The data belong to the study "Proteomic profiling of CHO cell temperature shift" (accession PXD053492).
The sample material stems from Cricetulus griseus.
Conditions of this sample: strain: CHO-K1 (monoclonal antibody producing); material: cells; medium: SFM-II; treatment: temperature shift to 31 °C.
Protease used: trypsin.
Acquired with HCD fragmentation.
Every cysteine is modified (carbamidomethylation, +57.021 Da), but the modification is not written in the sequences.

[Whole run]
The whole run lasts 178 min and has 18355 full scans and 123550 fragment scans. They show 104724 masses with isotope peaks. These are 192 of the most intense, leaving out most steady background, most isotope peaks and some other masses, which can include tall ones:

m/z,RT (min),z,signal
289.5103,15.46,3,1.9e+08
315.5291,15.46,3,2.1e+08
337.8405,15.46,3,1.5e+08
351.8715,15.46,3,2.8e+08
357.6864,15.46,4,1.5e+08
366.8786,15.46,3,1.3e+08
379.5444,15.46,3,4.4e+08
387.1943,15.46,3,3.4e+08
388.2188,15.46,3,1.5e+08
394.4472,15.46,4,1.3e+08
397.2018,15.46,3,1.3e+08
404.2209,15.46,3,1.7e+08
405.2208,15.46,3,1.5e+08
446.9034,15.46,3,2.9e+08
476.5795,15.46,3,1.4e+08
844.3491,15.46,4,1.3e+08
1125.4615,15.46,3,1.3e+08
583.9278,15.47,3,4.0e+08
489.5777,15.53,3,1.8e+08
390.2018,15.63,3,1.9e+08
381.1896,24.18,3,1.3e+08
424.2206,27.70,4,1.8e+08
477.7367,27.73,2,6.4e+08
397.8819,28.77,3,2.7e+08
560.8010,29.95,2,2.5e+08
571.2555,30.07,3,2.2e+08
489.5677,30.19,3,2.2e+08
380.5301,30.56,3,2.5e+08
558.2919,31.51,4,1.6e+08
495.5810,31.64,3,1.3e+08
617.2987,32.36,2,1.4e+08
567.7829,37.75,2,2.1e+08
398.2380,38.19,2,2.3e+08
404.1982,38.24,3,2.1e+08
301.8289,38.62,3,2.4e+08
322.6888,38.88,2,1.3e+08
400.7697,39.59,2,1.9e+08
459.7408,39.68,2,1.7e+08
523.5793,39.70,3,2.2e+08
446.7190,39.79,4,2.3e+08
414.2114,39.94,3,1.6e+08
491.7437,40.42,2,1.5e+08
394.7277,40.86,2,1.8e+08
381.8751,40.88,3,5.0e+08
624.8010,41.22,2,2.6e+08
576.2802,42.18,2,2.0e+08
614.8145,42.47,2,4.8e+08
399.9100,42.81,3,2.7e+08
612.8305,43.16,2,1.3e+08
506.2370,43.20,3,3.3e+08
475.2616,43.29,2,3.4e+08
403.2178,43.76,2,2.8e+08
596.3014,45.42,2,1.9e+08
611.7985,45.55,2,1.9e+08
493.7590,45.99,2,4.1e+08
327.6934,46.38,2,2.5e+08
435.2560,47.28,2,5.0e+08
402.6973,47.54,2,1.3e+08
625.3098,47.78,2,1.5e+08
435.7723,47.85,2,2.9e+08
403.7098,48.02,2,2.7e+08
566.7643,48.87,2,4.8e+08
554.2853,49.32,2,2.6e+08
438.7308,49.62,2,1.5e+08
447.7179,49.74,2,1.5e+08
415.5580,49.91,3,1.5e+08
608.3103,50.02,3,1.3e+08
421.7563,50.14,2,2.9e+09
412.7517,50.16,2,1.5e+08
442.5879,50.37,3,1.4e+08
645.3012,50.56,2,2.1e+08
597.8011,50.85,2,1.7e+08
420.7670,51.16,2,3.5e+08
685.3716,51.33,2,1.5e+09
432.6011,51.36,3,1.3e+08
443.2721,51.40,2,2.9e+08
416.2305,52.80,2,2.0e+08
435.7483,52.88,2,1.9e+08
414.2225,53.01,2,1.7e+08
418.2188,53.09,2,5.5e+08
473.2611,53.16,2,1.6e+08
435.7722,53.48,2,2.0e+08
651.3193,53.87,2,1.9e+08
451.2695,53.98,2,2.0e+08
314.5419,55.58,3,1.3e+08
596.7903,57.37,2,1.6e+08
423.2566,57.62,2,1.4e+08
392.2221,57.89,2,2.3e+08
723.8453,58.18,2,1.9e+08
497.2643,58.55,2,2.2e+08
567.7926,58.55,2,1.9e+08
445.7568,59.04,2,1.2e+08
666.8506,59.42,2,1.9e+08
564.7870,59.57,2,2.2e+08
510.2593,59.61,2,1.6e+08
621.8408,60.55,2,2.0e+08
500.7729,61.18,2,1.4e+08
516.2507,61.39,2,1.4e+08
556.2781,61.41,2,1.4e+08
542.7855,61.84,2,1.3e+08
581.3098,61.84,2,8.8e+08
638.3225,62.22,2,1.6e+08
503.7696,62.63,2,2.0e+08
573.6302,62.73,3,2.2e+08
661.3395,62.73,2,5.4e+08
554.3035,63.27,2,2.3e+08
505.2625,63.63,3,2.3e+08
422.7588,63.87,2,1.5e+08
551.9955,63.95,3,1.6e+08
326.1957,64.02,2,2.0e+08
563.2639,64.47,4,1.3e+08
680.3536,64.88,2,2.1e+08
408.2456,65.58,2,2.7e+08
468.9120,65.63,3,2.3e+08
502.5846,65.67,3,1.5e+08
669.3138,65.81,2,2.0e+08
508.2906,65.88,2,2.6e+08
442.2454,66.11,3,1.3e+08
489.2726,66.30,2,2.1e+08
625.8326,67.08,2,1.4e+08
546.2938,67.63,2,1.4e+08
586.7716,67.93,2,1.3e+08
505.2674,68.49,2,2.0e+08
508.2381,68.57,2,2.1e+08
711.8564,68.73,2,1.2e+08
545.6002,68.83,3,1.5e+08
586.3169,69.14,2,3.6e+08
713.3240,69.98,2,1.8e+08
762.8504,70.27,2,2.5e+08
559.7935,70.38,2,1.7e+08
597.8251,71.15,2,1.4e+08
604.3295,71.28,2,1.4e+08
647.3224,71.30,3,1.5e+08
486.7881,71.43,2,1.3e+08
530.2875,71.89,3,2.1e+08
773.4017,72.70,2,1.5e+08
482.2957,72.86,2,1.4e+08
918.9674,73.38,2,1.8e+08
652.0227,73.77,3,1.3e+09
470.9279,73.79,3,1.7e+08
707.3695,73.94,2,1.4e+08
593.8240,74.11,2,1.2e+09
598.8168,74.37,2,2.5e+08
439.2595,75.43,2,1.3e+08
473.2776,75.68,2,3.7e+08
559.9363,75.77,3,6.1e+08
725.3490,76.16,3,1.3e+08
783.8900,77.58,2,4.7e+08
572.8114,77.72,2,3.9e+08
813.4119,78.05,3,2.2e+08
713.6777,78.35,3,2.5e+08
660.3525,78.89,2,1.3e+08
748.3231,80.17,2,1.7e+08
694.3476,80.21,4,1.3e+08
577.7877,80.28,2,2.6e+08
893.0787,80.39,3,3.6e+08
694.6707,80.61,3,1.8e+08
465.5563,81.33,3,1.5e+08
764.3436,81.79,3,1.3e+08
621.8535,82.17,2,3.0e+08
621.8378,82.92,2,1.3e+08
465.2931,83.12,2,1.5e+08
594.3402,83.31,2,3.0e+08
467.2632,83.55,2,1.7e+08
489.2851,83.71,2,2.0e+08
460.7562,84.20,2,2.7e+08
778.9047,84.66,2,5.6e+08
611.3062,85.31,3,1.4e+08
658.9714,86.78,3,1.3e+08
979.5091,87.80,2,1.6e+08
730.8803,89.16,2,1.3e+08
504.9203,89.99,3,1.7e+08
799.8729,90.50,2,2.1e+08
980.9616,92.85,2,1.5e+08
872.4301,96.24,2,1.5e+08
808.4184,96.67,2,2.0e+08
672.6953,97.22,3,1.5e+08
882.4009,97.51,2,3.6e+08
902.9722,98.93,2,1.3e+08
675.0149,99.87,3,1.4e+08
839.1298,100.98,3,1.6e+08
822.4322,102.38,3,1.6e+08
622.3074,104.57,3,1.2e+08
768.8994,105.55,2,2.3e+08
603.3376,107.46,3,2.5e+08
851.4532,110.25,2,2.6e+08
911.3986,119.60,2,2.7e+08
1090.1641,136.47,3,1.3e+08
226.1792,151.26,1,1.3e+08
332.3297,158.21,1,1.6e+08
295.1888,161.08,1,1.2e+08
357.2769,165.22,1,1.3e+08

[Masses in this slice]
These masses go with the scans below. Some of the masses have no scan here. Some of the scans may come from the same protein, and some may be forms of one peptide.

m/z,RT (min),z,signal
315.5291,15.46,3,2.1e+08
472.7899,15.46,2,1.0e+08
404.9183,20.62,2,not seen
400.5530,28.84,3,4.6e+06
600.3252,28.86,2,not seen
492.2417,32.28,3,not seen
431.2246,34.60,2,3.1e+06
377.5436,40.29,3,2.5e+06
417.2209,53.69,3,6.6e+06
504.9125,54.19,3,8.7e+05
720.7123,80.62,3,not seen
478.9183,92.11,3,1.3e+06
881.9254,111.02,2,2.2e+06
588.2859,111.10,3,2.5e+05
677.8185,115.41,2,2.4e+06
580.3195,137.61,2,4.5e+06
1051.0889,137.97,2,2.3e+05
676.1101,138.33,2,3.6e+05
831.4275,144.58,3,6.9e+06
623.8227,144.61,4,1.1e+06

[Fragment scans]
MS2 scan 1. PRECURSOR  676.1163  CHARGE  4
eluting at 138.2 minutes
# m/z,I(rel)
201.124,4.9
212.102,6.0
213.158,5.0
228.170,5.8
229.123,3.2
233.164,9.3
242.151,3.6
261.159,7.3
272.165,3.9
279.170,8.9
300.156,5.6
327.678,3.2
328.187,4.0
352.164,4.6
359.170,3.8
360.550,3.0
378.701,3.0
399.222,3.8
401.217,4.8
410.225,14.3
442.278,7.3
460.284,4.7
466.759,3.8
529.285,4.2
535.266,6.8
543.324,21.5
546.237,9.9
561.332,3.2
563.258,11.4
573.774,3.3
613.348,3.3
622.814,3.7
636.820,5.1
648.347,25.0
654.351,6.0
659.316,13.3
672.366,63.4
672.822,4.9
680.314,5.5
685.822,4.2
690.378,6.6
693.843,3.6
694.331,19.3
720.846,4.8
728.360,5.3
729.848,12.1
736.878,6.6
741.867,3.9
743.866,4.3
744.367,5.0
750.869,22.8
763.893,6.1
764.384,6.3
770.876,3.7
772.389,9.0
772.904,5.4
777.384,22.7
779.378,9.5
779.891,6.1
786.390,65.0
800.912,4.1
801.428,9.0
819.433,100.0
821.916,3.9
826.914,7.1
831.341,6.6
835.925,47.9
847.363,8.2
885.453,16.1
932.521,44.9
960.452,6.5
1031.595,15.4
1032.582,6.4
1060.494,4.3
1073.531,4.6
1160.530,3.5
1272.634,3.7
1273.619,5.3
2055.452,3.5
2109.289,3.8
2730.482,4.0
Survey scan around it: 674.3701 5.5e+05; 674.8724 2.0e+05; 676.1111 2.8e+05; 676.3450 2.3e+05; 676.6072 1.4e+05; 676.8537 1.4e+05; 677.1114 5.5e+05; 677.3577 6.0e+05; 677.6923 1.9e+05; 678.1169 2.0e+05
First choice: unknown

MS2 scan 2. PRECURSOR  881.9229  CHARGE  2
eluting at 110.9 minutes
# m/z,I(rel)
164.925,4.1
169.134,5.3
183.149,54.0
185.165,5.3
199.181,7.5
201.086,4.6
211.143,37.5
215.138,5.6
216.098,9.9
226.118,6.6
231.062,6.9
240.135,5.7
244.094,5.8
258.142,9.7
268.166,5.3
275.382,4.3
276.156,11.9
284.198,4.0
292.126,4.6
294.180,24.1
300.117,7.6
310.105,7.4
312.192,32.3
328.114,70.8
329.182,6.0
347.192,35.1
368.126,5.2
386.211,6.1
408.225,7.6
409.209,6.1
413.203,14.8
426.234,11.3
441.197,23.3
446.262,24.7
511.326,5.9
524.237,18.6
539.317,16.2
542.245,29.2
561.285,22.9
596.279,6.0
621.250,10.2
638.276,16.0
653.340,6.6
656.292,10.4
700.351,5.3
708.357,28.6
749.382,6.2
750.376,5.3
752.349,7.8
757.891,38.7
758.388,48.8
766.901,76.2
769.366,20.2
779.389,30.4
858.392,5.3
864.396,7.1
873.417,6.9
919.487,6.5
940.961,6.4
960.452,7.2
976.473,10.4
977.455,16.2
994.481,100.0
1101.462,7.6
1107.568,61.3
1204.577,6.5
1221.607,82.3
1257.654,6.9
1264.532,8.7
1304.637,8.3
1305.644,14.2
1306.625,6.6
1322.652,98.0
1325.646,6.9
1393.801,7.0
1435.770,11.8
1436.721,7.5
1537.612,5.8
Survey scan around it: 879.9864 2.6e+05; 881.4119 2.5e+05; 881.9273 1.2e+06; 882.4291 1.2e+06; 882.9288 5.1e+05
First choice: DDPLTNLNTAFDVAEK
Estimated probability: 99%
Lower-ranked matches: -
Fragment ions: PL-CO internal at 183.149; AE internal at 201.086; PL internal at 211.143; LT internal at 215.138; TN internal at 216.098; b2 at 231.062; y2-H2O at 258.142; y2 at 276.156; PLT-H2O internal at 294.180; a3 at 300.117; b3-H2O at 310.105; PLT internal at 312.192; b3 at 328.114; y3-H2O at 329.182; y3 at 347.192; a4 at 413.203; PLTN internal at 426.234; b4 at 441.197; y4 at 446.262; b5-H2O at 524.237; PLTNL internal at 539.317; b5 at 542.245; y5 at 561.285; b6-H2O at 638.276; b6 at 656.292; y6 at 708.357; b7-NH3 at 752.349; y14-H2O^2 at 757.891; y14-NH3^2 at 758.388; y14^2 at 766.901; b7 at 769.366; y7 at 779.389; prec-NH3^2 at 873.417; y9-H2O at 976.473; y9-NH3 at 977.455; y9 at 994.481; y10 at 1107.568; y11-NH3 at 1204.577; y11 at 1221.607; y12-H2O at 1304.637; y12-NH3 at 1305.644; y12 at 1322.652

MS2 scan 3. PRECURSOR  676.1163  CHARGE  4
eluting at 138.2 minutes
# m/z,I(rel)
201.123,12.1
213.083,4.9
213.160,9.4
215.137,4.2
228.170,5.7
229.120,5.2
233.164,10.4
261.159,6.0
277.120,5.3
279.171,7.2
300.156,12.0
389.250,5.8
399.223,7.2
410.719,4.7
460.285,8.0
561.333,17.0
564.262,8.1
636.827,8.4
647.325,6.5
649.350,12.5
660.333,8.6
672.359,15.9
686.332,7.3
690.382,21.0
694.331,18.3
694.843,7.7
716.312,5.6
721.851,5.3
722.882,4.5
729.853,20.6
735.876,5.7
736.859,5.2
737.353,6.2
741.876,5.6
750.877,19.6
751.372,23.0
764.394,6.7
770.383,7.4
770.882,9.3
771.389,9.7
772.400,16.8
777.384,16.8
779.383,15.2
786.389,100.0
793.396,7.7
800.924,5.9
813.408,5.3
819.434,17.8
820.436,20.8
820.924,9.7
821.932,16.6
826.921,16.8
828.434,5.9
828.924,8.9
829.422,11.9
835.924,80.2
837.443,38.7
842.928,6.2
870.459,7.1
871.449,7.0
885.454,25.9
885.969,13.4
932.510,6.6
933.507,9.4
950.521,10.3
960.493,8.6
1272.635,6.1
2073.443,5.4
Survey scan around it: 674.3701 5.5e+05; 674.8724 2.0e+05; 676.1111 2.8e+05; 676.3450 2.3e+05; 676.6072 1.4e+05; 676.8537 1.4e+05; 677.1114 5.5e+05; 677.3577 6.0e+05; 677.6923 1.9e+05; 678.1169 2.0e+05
First choice: no confident match

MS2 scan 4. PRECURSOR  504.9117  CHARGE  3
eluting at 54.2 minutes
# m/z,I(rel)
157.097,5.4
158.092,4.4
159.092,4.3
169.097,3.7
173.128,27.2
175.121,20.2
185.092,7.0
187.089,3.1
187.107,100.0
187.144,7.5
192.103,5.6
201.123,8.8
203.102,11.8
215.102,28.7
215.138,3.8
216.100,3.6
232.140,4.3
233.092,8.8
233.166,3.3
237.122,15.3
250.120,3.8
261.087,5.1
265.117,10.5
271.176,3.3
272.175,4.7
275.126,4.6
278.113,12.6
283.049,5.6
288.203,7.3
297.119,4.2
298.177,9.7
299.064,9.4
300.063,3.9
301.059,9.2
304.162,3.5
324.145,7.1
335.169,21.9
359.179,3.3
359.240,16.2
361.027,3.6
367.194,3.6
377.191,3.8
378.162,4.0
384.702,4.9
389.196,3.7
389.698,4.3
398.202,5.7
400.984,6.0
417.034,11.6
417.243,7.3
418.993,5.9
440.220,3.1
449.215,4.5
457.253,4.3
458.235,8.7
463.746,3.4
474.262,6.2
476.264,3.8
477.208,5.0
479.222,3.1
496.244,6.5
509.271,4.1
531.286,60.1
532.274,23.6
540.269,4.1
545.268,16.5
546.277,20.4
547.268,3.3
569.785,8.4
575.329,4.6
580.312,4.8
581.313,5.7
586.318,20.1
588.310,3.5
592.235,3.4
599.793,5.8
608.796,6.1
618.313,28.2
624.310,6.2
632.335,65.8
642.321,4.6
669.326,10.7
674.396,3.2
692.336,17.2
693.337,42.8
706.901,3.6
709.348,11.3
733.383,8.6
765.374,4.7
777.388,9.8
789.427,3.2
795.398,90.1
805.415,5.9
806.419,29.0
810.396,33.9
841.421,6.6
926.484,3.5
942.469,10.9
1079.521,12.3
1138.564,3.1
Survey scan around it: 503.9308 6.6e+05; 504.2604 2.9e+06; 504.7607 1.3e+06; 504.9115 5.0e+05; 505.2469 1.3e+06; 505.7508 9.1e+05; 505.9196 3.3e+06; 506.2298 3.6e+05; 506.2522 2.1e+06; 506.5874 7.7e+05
First choice: YNPPDHDVVVMAR
Estimated probability: 90%
Lower-ranked matches: -
Fragment ions: y1-NH3 at 158.092; a2 at 250.120; b2-NH3 at 261.087; b2 at 278.113; y8^2 at 463.746; y4 at 476.264; y10^2 at 569.785; y5 at 575.329; y11^2 at 618.313; y6 at 674.396; y7 at 789.427; y8 at 926.484; y10 at 1138.564

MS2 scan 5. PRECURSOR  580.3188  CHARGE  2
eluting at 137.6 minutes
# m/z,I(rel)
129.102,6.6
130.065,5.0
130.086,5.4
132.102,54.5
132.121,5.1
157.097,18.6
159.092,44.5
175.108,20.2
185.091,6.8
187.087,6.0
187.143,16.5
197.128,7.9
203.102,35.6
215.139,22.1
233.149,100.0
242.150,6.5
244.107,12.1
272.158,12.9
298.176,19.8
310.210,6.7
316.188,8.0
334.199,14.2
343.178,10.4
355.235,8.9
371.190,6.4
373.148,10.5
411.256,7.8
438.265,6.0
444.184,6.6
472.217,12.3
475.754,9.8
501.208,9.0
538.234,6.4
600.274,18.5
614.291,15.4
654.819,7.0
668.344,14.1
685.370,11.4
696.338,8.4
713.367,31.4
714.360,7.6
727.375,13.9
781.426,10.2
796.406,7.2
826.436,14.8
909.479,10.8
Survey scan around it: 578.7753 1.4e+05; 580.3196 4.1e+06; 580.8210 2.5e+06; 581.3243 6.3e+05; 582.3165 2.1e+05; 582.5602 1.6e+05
First choice: VGWEQLLTTI
Estimated probability: 99%
Lower-ranked matches: -
Fragment ions: a2 at 129.102; y1 at 132.102; b2 at 157.097; W immonium at 159.092; TT-CO internal at 175.108; TT-H2O internal at 185.091; TT internal at 203.102; y2-H2O at 215.139; y2 at 233.149; QL internal at 242.150; GW internal at 244.107; y3-H2O at 316.188; y3 at 334.199; b3 at 343.178; QLL internal at 355.235; EQL internal at 371.190; GWE internal at 373.148; WEQ internal at 444.184; b4 at 472.217; GWEQ internal at 501.208; b5 at 600.274; b6-NH3 at 696.338; b6 at 713.367; b7 at 826.436; b8-H2O at 909.479

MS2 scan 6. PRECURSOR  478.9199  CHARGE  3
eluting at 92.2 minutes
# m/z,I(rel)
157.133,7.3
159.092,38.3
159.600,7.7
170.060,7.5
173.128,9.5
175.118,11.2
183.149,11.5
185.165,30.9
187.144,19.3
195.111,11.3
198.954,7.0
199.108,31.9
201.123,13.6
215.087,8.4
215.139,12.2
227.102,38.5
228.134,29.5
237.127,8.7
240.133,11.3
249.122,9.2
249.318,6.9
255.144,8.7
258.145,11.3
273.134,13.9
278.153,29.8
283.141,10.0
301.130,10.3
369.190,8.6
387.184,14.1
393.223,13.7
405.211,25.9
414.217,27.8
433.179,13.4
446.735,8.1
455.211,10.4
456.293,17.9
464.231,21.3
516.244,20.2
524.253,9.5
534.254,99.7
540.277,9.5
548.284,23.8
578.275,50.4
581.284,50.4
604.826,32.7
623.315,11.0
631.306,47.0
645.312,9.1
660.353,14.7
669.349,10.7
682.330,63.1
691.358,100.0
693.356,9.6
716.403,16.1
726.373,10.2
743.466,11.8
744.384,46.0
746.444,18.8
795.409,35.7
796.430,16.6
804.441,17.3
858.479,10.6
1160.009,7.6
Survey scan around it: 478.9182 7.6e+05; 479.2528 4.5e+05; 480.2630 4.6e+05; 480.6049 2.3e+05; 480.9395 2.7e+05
First choice: KEFEPLLNWMK
Estimated probability: 99%
Lower-ranked matches: -
Fragment ions: W immonium at 159.092; EP-CO internal at 199.108; EP internal at 227.102; LN internal at 228.134; b2-H2O at 240.133; b2 at 258.145; NW-CO internal at 273.134; y2 at 278.153; NW internal at 301.130; b3 at 405.211; y3 at 464.231; b4-H2O at 516.244; b4 at 534.254; y4 at 578.275; b5 at 631.306; y10-NH3^2 at 645.312; y5 at 691.358; b6-H2O at 726.373; b6 at 744.384; y6 at 804.441

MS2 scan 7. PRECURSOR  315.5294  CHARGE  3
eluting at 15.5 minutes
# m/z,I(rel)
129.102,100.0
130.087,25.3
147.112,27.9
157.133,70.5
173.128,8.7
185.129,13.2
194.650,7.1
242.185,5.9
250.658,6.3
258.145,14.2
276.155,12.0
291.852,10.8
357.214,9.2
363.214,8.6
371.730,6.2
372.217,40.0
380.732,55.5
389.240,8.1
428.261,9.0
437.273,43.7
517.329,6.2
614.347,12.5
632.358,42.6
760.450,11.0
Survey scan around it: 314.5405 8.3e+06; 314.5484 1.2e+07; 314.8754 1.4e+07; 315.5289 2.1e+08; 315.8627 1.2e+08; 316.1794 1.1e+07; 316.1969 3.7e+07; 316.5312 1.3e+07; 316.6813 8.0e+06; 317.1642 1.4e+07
First choice: ALKDKIEK
Estimated probability: 99%
Lower-ranked matches: -
Fragment ions: y1-H2O at 129.102; y1-NH3 at 130.087; y1 at 147.112; a2 at 157.133; b2 at 185.129; LK internal at 242.185; y4-NH3^2 at 250.658; y2-H2O at 258.145; y2 at 276.155; y7^3 at 291.852; LKD internal at 357.214; y6-H2O^2 at 371.730; y3-NH3 at 372.217; y6^2 at 380.732; y3 at 389.240; y7-H2O^2 at 428.261; y7^2 at 437.273; y4 at 517.329; y5-H2O at 614.347; y5 at 632.358; y6 at 760.450

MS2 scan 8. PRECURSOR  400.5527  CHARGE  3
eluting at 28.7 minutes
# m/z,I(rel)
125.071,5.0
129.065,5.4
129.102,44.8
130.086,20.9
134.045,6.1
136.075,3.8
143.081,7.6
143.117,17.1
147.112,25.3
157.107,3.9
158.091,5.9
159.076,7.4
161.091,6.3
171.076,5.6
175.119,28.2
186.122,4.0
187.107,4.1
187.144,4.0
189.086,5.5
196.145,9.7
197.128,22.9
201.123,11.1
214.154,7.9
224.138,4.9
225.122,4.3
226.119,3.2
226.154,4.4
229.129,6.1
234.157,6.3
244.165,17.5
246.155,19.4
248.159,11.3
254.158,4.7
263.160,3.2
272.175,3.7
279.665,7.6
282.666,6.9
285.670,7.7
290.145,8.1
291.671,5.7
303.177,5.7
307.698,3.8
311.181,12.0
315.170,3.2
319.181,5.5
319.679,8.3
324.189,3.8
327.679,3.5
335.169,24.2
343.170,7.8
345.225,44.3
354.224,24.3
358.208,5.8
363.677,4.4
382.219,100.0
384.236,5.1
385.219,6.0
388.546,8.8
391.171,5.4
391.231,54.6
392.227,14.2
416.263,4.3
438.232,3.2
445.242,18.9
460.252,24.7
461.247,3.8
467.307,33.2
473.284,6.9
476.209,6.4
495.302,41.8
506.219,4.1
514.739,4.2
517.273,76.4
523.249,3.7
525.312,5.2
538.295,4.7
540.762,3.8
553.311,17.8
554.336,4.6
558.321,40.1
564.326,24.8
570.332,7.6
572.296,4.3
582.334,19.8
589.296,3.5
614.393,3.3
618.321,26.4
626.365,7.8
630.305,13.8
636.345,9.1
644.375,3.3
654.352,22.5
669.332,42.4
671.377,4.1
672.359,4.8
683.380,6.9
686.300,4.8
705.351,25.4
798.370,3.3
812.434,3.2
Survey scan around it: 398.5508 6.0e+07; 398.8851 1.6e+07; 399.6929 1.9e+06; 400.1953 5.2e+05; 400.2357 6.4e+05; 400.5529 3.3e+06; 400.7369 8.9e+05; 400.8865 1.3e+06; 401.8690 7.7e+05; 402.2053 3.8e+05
First choice: RPGAISTGDVAR
Estimated probability: 99%
Lower-ranked matches: -
Fragment ions: y1-H2O at 157.107; y1-NH3 at 158.091; y1 at 175.119; PGA internal at 226.119; y2-NH3 at 229.129; y2 at 246.155; b5^2 at 248.159; b2 at 254.158; b6-H2O^2 at 282.666; b6^2 at 291.671; b3 at 311.181; y3 at 345.225; a4 at 354.224; b4 at 382.219; y9^2 at 445.242; y4 at 460.252; a5 at 467.307; b5 at 495.302; y5 at 517.273; a6 at 554.336; b6-H2O at 564.326; b6 at 582.334; y6 at 618.321; b7 at 683.380; y7 at 705.351

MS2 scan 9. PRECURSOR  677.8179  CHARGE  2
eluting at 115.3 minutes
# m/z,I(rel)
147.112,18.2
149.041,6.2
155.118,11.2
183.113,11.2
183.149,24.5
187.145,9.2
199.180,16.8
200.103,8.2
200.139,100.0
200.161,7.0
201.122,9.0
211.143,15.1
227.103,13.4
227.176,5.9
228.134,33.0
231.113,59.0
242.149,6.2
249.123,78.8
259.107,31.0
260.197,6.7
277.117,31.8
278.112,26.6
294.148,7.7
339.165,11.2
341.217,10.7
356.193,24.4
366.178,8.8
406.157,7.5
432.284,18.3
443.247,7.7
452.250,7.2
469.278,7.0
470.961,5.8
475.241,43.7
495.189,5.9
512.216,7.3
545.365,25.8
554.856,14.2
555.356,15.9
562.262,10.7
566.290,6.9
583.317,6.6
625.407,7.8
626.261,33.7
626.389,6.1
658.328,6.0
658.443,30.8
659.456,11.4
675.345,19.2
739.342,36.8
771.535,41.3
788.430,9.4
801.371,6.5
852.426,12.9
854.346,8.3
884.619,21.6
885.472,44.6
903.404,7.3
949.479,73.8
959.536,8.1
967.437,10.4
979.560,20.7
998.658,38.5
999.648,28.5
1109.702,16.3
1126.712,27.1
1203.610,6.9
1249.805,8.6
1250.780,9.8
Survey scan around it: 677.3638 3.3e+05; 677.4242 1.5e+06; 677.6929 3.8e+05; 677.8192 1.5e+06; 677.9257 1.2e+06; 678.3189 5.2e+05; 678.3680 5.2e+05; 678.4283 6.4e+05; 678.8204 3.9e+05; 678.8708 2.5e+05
First choice: EFEPLLNW(diox)M(ox)K
Estimated probability: 90%
Lower-ranked matches: -
Fragment ions: y1 at 147.112; a2 at 249.123; b2-H2O at 259.107; b2 at 277.117; y2 at 294.148; LLN internal at 341.217; b3 at 406.157; y7-CH4SO^2 at 443.247; y7^2 at 475.241; y3-NH3 at 495.189; y3 at 512.216; y4-CH4SO at 562.262; y4 at 626.261; y5-CH4SO at 675.345; y5 at 739.342; y6-CH4SO at 788.430; y6 at 852.426; y7 at 949.479

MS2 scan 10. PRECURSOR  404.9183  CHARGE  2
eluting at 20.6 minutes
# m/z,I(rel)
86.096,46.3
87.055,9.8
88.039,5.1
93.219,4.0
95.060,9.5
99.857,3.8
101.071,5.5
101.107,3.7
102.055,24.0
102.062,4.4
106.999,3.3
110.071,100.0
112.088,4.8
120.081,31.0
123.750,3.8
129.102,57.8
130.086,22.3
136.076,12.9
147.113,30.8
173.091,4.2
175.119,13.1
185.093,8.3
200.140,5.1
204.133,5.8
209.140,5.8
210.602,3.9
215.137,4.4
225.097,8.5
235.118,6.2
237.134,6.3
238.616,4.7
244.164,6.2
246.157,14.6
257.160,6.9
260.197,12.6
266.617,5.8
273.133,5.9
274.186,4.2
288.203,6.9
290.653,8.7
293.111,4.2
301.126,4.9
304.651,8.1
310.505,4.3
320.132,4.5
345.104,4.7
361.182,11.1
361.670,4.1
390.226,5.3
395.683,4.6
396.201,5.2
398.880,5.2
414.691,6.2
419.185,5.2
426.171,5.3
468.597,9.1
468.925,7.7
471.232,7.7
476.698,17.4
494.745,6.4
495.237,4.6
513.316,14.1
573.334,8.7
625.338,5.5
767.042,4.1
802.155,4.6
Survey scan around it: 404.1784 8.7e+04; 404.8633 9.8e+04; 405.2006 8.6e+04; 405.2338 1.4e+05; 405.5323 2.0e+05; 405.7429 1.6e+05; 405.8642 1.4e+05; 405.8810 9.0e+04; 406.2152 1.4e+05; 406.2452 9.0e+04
First choice: unidentified

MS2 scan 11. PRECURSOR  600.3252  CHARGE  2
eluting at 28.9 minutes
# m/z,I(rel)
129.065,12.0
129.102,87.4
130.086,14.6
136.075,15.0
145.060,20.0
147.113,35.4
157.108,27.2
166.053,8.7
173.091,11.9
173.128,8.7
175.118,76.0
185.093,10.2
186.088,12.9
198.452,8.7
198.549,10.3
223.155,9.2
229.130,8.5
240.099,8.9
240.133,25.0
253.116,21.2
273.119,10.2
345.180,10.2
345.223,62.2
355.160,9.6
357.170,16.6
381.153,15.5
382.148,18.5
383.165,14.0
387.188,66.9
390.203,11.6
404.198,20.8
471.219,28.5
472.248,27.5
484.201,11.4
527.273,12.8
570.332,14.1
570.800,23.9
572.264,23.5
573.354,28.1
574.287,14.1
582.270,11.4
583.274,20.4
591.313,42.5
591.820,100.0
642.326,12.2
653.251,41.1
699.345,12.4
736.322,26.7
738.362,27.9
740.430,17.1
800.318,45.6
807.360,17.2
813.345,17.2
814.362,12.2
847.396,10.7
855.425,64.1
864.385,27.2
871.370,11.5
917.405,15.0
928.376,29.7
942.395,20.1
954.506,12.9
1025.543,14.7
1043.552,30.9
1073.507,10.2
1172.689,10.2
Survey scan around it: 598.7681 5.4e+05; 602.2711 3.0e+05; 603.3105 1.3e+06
First choice: RPGAISTGDVAR
Estimated probability: 90%
Lower-ranked matches: -
Fragment ions: y1-H2O at 157.108; y1 at 175.118; y2-NH3 at 229.130; y3 at 345.223; prec-H2O^2 at 591.313; prec-NH3^2 at 591.820; b9 at 855.425; b10 at 954.506; b11 at 1025.543; y11 at 1043.552

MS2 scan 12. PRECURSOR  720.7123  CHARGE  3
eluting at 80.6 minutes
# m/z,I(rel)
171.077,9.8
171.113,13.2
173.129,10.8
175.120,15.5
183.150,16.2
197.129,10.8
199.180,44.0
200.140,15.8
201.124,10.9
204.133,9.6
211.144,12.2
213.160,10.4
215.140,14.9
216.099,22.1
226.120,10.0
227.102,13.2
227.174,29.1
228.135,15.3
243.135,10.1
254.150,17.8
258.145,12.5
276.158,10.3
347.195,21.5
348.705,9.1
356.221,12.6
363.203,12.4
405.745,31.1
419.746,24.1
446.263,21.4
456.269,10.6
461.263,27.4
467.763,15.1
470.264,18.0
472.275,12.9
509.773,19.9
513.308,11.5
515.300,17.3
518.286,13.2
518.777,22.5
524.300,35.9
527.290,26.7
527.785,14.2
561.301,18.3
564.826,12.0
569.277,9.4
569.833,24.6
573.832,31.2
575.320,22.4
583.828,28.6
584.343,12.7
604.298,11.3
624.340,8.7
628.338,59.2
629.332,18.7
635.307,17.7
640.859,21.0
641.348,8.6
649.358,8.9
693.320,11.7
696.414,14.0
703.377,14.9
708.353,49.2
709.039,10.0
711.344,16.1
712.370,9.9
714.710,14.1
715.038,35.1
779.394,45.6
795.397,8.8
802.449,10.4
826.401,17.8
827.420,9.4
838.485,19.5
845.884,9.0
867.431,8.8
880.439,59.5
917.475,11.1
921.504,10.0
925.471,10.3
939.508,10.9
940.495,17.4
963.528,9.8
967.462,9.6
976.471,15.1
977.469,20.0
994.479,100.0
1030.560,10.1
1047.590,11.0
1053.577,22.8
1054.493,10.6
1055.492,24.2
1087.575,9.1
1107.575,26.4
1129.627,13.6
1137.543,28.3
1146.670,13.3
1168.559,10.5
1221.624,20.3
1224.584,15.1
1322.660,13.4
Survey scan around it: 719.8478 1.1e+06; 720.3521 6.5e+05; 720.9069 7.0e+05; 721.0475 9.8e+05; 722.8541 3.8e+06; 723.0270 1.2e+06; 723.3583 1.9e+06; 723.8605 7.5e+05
Against scan 2, this peptide measures about 397.28 Da heavier. Recurring here: scan 2's y3, y4, y6, y7, y9, y10, y11 and y12. Shifted by that mass: scan 2's b2 to 628.338 (b5 here), b4 to 838.485 (b7 here), b5 to 939.508 (b8 here), b6 to 1053.577 (b9 here).
First choice: LRKDDPLTNLNTAFDVAEK
Estimated probability: 99%
Lower-ranked matches: -
Fragment ions: VA internal at 171.113; PL-CO internal at 183.150; LT-H2O internal at 197.129; NL-CO internal at 200.140; PL internal at 211.144; LT internal at 215.140; TN internal at 216.099; NL internal at 228.135; y2-H2O at 258.145; y2 at 276.158; y3 at 347.195; b6^2 at 363.203; b7^2 at 419.746; y4 at 446.263; b8-H2O^2 at 461.263; b8^2 at 470.264; b4 at 513.308; b9-H2O^2 at 518.286; b9-NH3^2 at 518.777; b9^2 at 527.290; b10-NH3^2 at 575.320; b10^2 at 583.828; b5 at 628.338; b11^2 at 640.859; y6 at 708.353; prec-H2O^3 at 714.710; prec-NH3^3 at 715.038; y7 at 779.394; b7 at 838.485; y8 at 880.439; b8-H2O at 921.504; b8 at 939.508; y9-H2O at 976.471; y9-NH3 at 977.469; y9 at 994.479; b9 at 1053.577; y10 at 1107.575; y11 at 1221.624; y12 at 1322.660
Probably mixed in: GSPLGEVVEQGITR (2+), giving y1 at 175.120; y6 at 703.377; y7 at 802.449; y9 at 1030.560; y10 at 1087.575

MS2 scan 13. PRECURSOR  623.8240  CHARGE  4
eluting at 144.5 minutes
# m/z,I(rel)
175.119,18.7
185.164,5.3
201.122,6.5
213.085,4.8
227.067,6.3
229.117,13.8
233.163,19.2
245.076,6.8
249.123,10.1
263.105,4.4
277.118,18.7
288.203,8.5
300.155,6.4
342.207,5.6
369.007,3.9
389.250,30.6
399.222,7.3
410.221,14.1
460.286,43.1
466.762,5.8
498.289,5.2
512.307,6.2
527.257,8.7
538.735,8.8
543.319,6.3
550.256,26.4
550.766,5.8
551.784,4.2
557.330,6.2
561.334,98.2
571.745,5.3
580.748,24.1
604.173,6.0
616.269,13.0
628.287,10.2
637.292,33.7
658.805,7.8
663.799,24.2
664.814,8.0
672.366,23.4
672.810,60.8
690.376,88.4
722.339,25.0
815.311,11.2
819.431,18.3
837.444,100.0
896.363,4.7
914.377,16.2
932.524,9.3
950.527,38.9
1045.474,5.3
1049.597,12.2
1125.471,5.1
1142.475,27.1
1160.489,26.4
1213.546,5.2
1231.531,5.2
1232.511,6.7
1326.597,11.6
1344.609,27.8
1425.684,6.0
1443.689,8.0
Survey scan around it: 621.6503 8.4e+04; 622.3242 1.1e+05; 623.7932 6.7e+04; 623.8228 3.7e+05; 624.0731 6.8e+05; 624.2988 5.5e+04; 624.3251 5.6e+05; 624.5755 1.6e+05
First choice: EDEDDKTVLDLAVVLFETATLR
Estimated probability: 99%
Lower-ranked matches: -
Fragment ions: y1 at 175.119; TV internal at 201.122; b2-H2O at 227.067; LD internal at 229.117; b2 at 245.076; FE-CO internal at 249.123; FE internal at 277.118; y2 at 288.203; DLA internal at 300.155; y3 at 389.250; DLAV internal at 399.222; y7-H2O^2 at 410.221; y4 at 460.286; y8-H2O^2 at 466.762; y5-H2O at 543.319; y5 at 561.334; b10-H2O^2 at 571.745; b10^2 at 580.748; b5 at 604.173; b11-H2O^2 at 628.287; b11^2 at 637.292; b12-H2O^2 at 663.799; y6-H2O at 672.366; b12^2 at 672.810; y6 at 690.376; b13^2 at 722.339; b7-H2O at 815.311; y7-H2O at 819.431; y7 at 837.444; b8-H2O at 914.377; y8-H2O at 932.524; y8 at 950.527; b9 at 1045.474; y9 at 1049.597; b10-H2O at 1142.475; b10 at 1160.489; b12-H2O at 1326.597; b12 at 1344.609; b13 at 1443.689

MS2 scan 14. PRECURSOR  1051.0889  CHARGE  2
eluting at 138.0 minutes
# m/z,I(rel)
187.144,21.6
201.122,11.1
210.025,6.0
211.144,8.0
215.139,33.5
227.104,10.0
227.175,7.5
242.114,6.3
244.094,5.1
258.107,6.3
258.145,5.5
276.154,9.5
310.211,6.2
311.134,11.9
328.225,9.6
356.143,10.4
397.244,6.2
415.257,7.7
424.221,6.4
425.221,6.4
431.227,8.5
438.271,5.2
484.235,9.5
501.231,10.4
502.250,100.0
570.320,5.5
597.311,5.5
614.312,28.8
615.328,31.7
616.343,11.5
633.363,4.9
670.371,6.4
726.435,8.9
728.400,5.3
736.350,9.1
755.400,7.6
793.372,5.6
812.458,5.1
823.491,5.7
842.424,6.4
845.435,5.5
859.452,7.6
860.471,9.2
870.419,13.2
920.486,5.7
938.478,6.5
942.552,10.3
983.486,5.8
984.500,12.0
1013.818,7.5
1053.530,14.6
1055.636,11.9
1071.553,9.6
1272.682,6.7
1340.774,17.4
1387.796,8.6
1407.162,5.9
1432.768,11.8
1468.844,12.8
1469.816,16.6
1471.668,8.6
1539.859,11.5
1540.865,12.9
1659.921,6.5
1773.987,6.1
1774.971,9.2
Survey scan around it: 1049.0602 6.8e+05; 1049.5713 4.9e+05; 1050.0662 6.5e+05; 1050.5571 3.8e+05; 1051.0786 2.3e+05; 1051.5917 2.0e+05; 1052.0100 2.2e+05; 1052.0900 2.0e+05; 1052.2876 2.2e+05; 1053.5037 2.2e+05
First choice: TLLSFAQGDIITLLIPEEK
Estimated probability: 99%
Lower-ranked matches: -
Fragment ions: a2 at 187.144; LS internal at 201.122; IP internal at 211.144; b2 at 215.139; PE internal at 227.104; LL internal at 227.175; y2-H2O at 258.145; y2 at 276.154; b3-H2O at 310.211; b3 at 328.225; PEE internal at 356.143; b4-H2O at 397.244; b4 at 415.257; y4-H2O at 484.235; y4 at 502.250; y5 at 615.328; b6 at 633.363; y7-H2O at 823.491; y8 at 942.552; y9 at 1055.636; y12 at 1340.774; y13 at 1468.844; b14-NH3 at 1469.816; y14 at 1539.859; y14 M+1 at 1540.865; y16 at 1773.987

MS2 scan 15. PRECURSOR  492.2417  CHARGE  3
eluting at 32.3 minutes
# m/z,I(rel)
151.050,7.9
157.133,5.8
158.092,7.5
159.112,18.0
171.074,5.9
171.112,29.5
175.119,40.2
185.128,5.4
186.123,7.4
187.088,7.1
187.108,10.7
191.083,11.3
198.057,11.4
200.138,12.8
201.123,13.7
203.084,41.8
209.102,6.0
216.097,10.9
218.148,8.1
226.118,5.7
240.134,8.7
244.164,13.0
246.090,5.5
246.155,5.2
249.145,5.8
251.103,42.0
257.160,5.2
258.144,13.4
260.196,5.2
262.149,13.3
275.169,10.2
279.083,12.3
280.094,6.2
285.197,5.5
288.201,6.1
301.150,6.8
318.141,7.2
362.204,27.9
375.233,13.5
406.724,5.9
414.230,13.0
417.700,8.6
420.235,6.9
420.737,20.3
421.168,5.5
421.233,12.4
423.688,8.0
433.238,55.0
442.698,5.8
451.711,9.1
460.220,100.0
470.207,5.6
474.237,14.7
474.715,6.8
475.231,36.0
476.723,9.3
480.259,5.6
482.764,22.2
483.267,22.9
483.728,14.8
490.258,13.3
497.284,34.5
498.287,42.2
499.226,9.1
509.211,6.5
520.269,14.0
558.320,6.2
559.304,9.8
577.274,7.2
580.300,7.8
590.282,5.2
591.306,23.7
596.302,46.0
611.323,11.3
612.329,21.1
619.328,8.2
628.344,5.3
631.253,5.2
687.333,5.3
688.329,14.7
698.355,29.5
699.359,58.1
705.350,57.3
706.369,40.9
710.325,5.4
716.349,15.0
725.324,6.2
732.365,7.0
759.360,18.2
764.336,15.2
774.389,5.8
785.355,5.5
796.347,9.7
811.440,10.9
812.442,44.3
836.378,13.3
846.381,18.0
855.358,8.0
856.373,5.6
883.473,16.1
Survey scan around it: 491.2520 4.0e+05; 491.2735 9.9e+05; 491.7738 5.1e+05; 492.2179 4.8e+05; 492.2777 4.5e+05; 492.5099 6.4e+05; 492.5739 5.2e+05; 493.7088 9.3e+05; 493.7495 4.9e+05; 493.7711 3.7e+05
First choice: GKDISTNYYASQK
Estimated probability: 99%
Lower-ranked matches: -
Fragment ions: b2 at 186.123; y2-H2O at 257.160; y2-NH3 at 258.144; y2 at 275.169; b3 at 301.150; y3 at 362.204; b4 at 414.230; y4 at 433.238; y5 at 596.302; b7-H2O at 698.355; b7 at 716.349; y6 at 759.360; y7-NH3 at 856.373

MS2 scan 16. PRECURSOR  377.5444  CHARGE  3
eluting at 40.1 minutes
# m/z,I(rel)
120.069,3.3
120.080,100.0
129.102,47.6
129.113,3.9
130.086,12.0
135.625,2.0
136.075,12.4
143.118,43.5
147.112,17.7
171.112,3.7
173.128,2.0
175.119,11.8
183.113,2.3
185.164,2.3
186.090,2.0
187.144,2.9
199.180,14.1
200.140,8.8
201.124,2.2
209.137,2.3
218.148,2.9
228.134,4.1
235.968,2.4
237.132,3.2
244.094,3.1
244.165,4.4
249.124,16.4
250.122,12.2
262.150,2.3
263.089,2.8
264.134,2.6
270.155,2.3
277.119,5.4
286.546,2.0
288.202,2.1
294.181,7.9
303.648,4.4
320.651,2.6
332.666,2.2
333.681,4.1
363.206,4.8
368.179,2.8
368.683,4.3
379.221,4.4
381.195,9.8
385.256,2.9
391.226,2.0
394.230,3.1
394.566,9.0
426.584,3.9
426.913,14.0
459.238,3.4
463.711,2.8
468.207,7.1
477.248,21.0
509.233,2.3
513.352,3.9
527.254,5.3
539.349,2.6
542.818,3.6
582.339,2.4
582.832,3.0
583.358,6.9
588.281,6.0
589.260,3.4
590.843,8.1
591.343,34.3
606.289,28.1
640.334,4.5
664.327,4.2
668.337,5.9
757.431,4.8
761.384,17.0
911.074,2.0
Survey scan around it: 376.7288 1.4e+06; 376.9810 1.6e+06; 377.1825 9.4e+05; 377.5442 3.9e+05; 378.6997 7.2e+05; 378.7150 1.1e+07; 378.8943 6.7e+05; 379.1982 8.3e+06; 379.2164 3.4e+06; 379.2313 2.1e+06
First choice: no peptide assigned

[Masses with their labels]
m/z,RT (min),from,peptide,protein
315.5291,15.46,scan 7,ALKDKIEK,Hsp90b1
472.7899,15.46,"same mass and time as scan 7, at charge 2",ALKDKIEK,Hsp90b1
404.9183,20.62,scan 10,unassigned,-
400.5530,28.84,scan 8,RPGAISTGDVAR,Mrpl3
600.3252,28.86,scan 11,RPGAISTGDVAR,Mrpl3
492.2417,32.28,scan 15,GKDISTNYYASQK,Hsp90b1
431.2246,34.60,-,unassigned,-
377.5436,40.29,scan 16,unassigned,-
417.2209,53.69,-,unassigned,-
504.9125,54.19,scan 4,YNPPDHDVVVMAR,Bromodomain-containing protein 2 (A0A061INS9)
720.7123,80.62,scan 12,LRKDDPLTNLNTAFDVAEK,Actn1
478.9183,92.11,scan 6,KEFEPLLNWMK,Hsp90b1
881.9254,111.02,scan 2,DDPLTNLNTAFDVAEK,Actn1
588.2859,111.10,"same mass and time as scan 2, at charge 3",DDPLTNLNTAFDVAEK,Actn1
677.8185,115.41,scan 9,EFEPLLNW(diox)M(ox)K,Hsp90b1
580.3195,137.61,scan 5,VGWEQLLTTI,Actn1
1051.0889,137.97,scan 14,TLLSFAQGDIITLLIPEEK,BAR/IMD domain-containing adapter protein 2-like 1 (A0A061I0V1)
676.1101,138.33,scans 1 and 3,unassigned,-
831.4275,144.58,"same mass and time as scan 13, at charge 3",EDEDDKTVLDLAVVLFETATLR,Hsp90b1
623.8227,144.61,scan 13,EDEDDKTVLDLAVVLFETATLR,Hsp90b1

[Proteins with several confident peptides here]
- Scans 2, 5 and 12: 3 peptides of Actinin, alpha 1 (Actn1, A0A8C2M8H1). These scans cover residues 196-214 and 715-724 of its 914 residues.
- Scans 6, 7, 9, 13 and 15: 5 peptides of Endoplasmin (Hsp90b1, G3HQM6). These scans cover residues 613-623, 626-633, 670-682 and 703-724 of its 803 residues.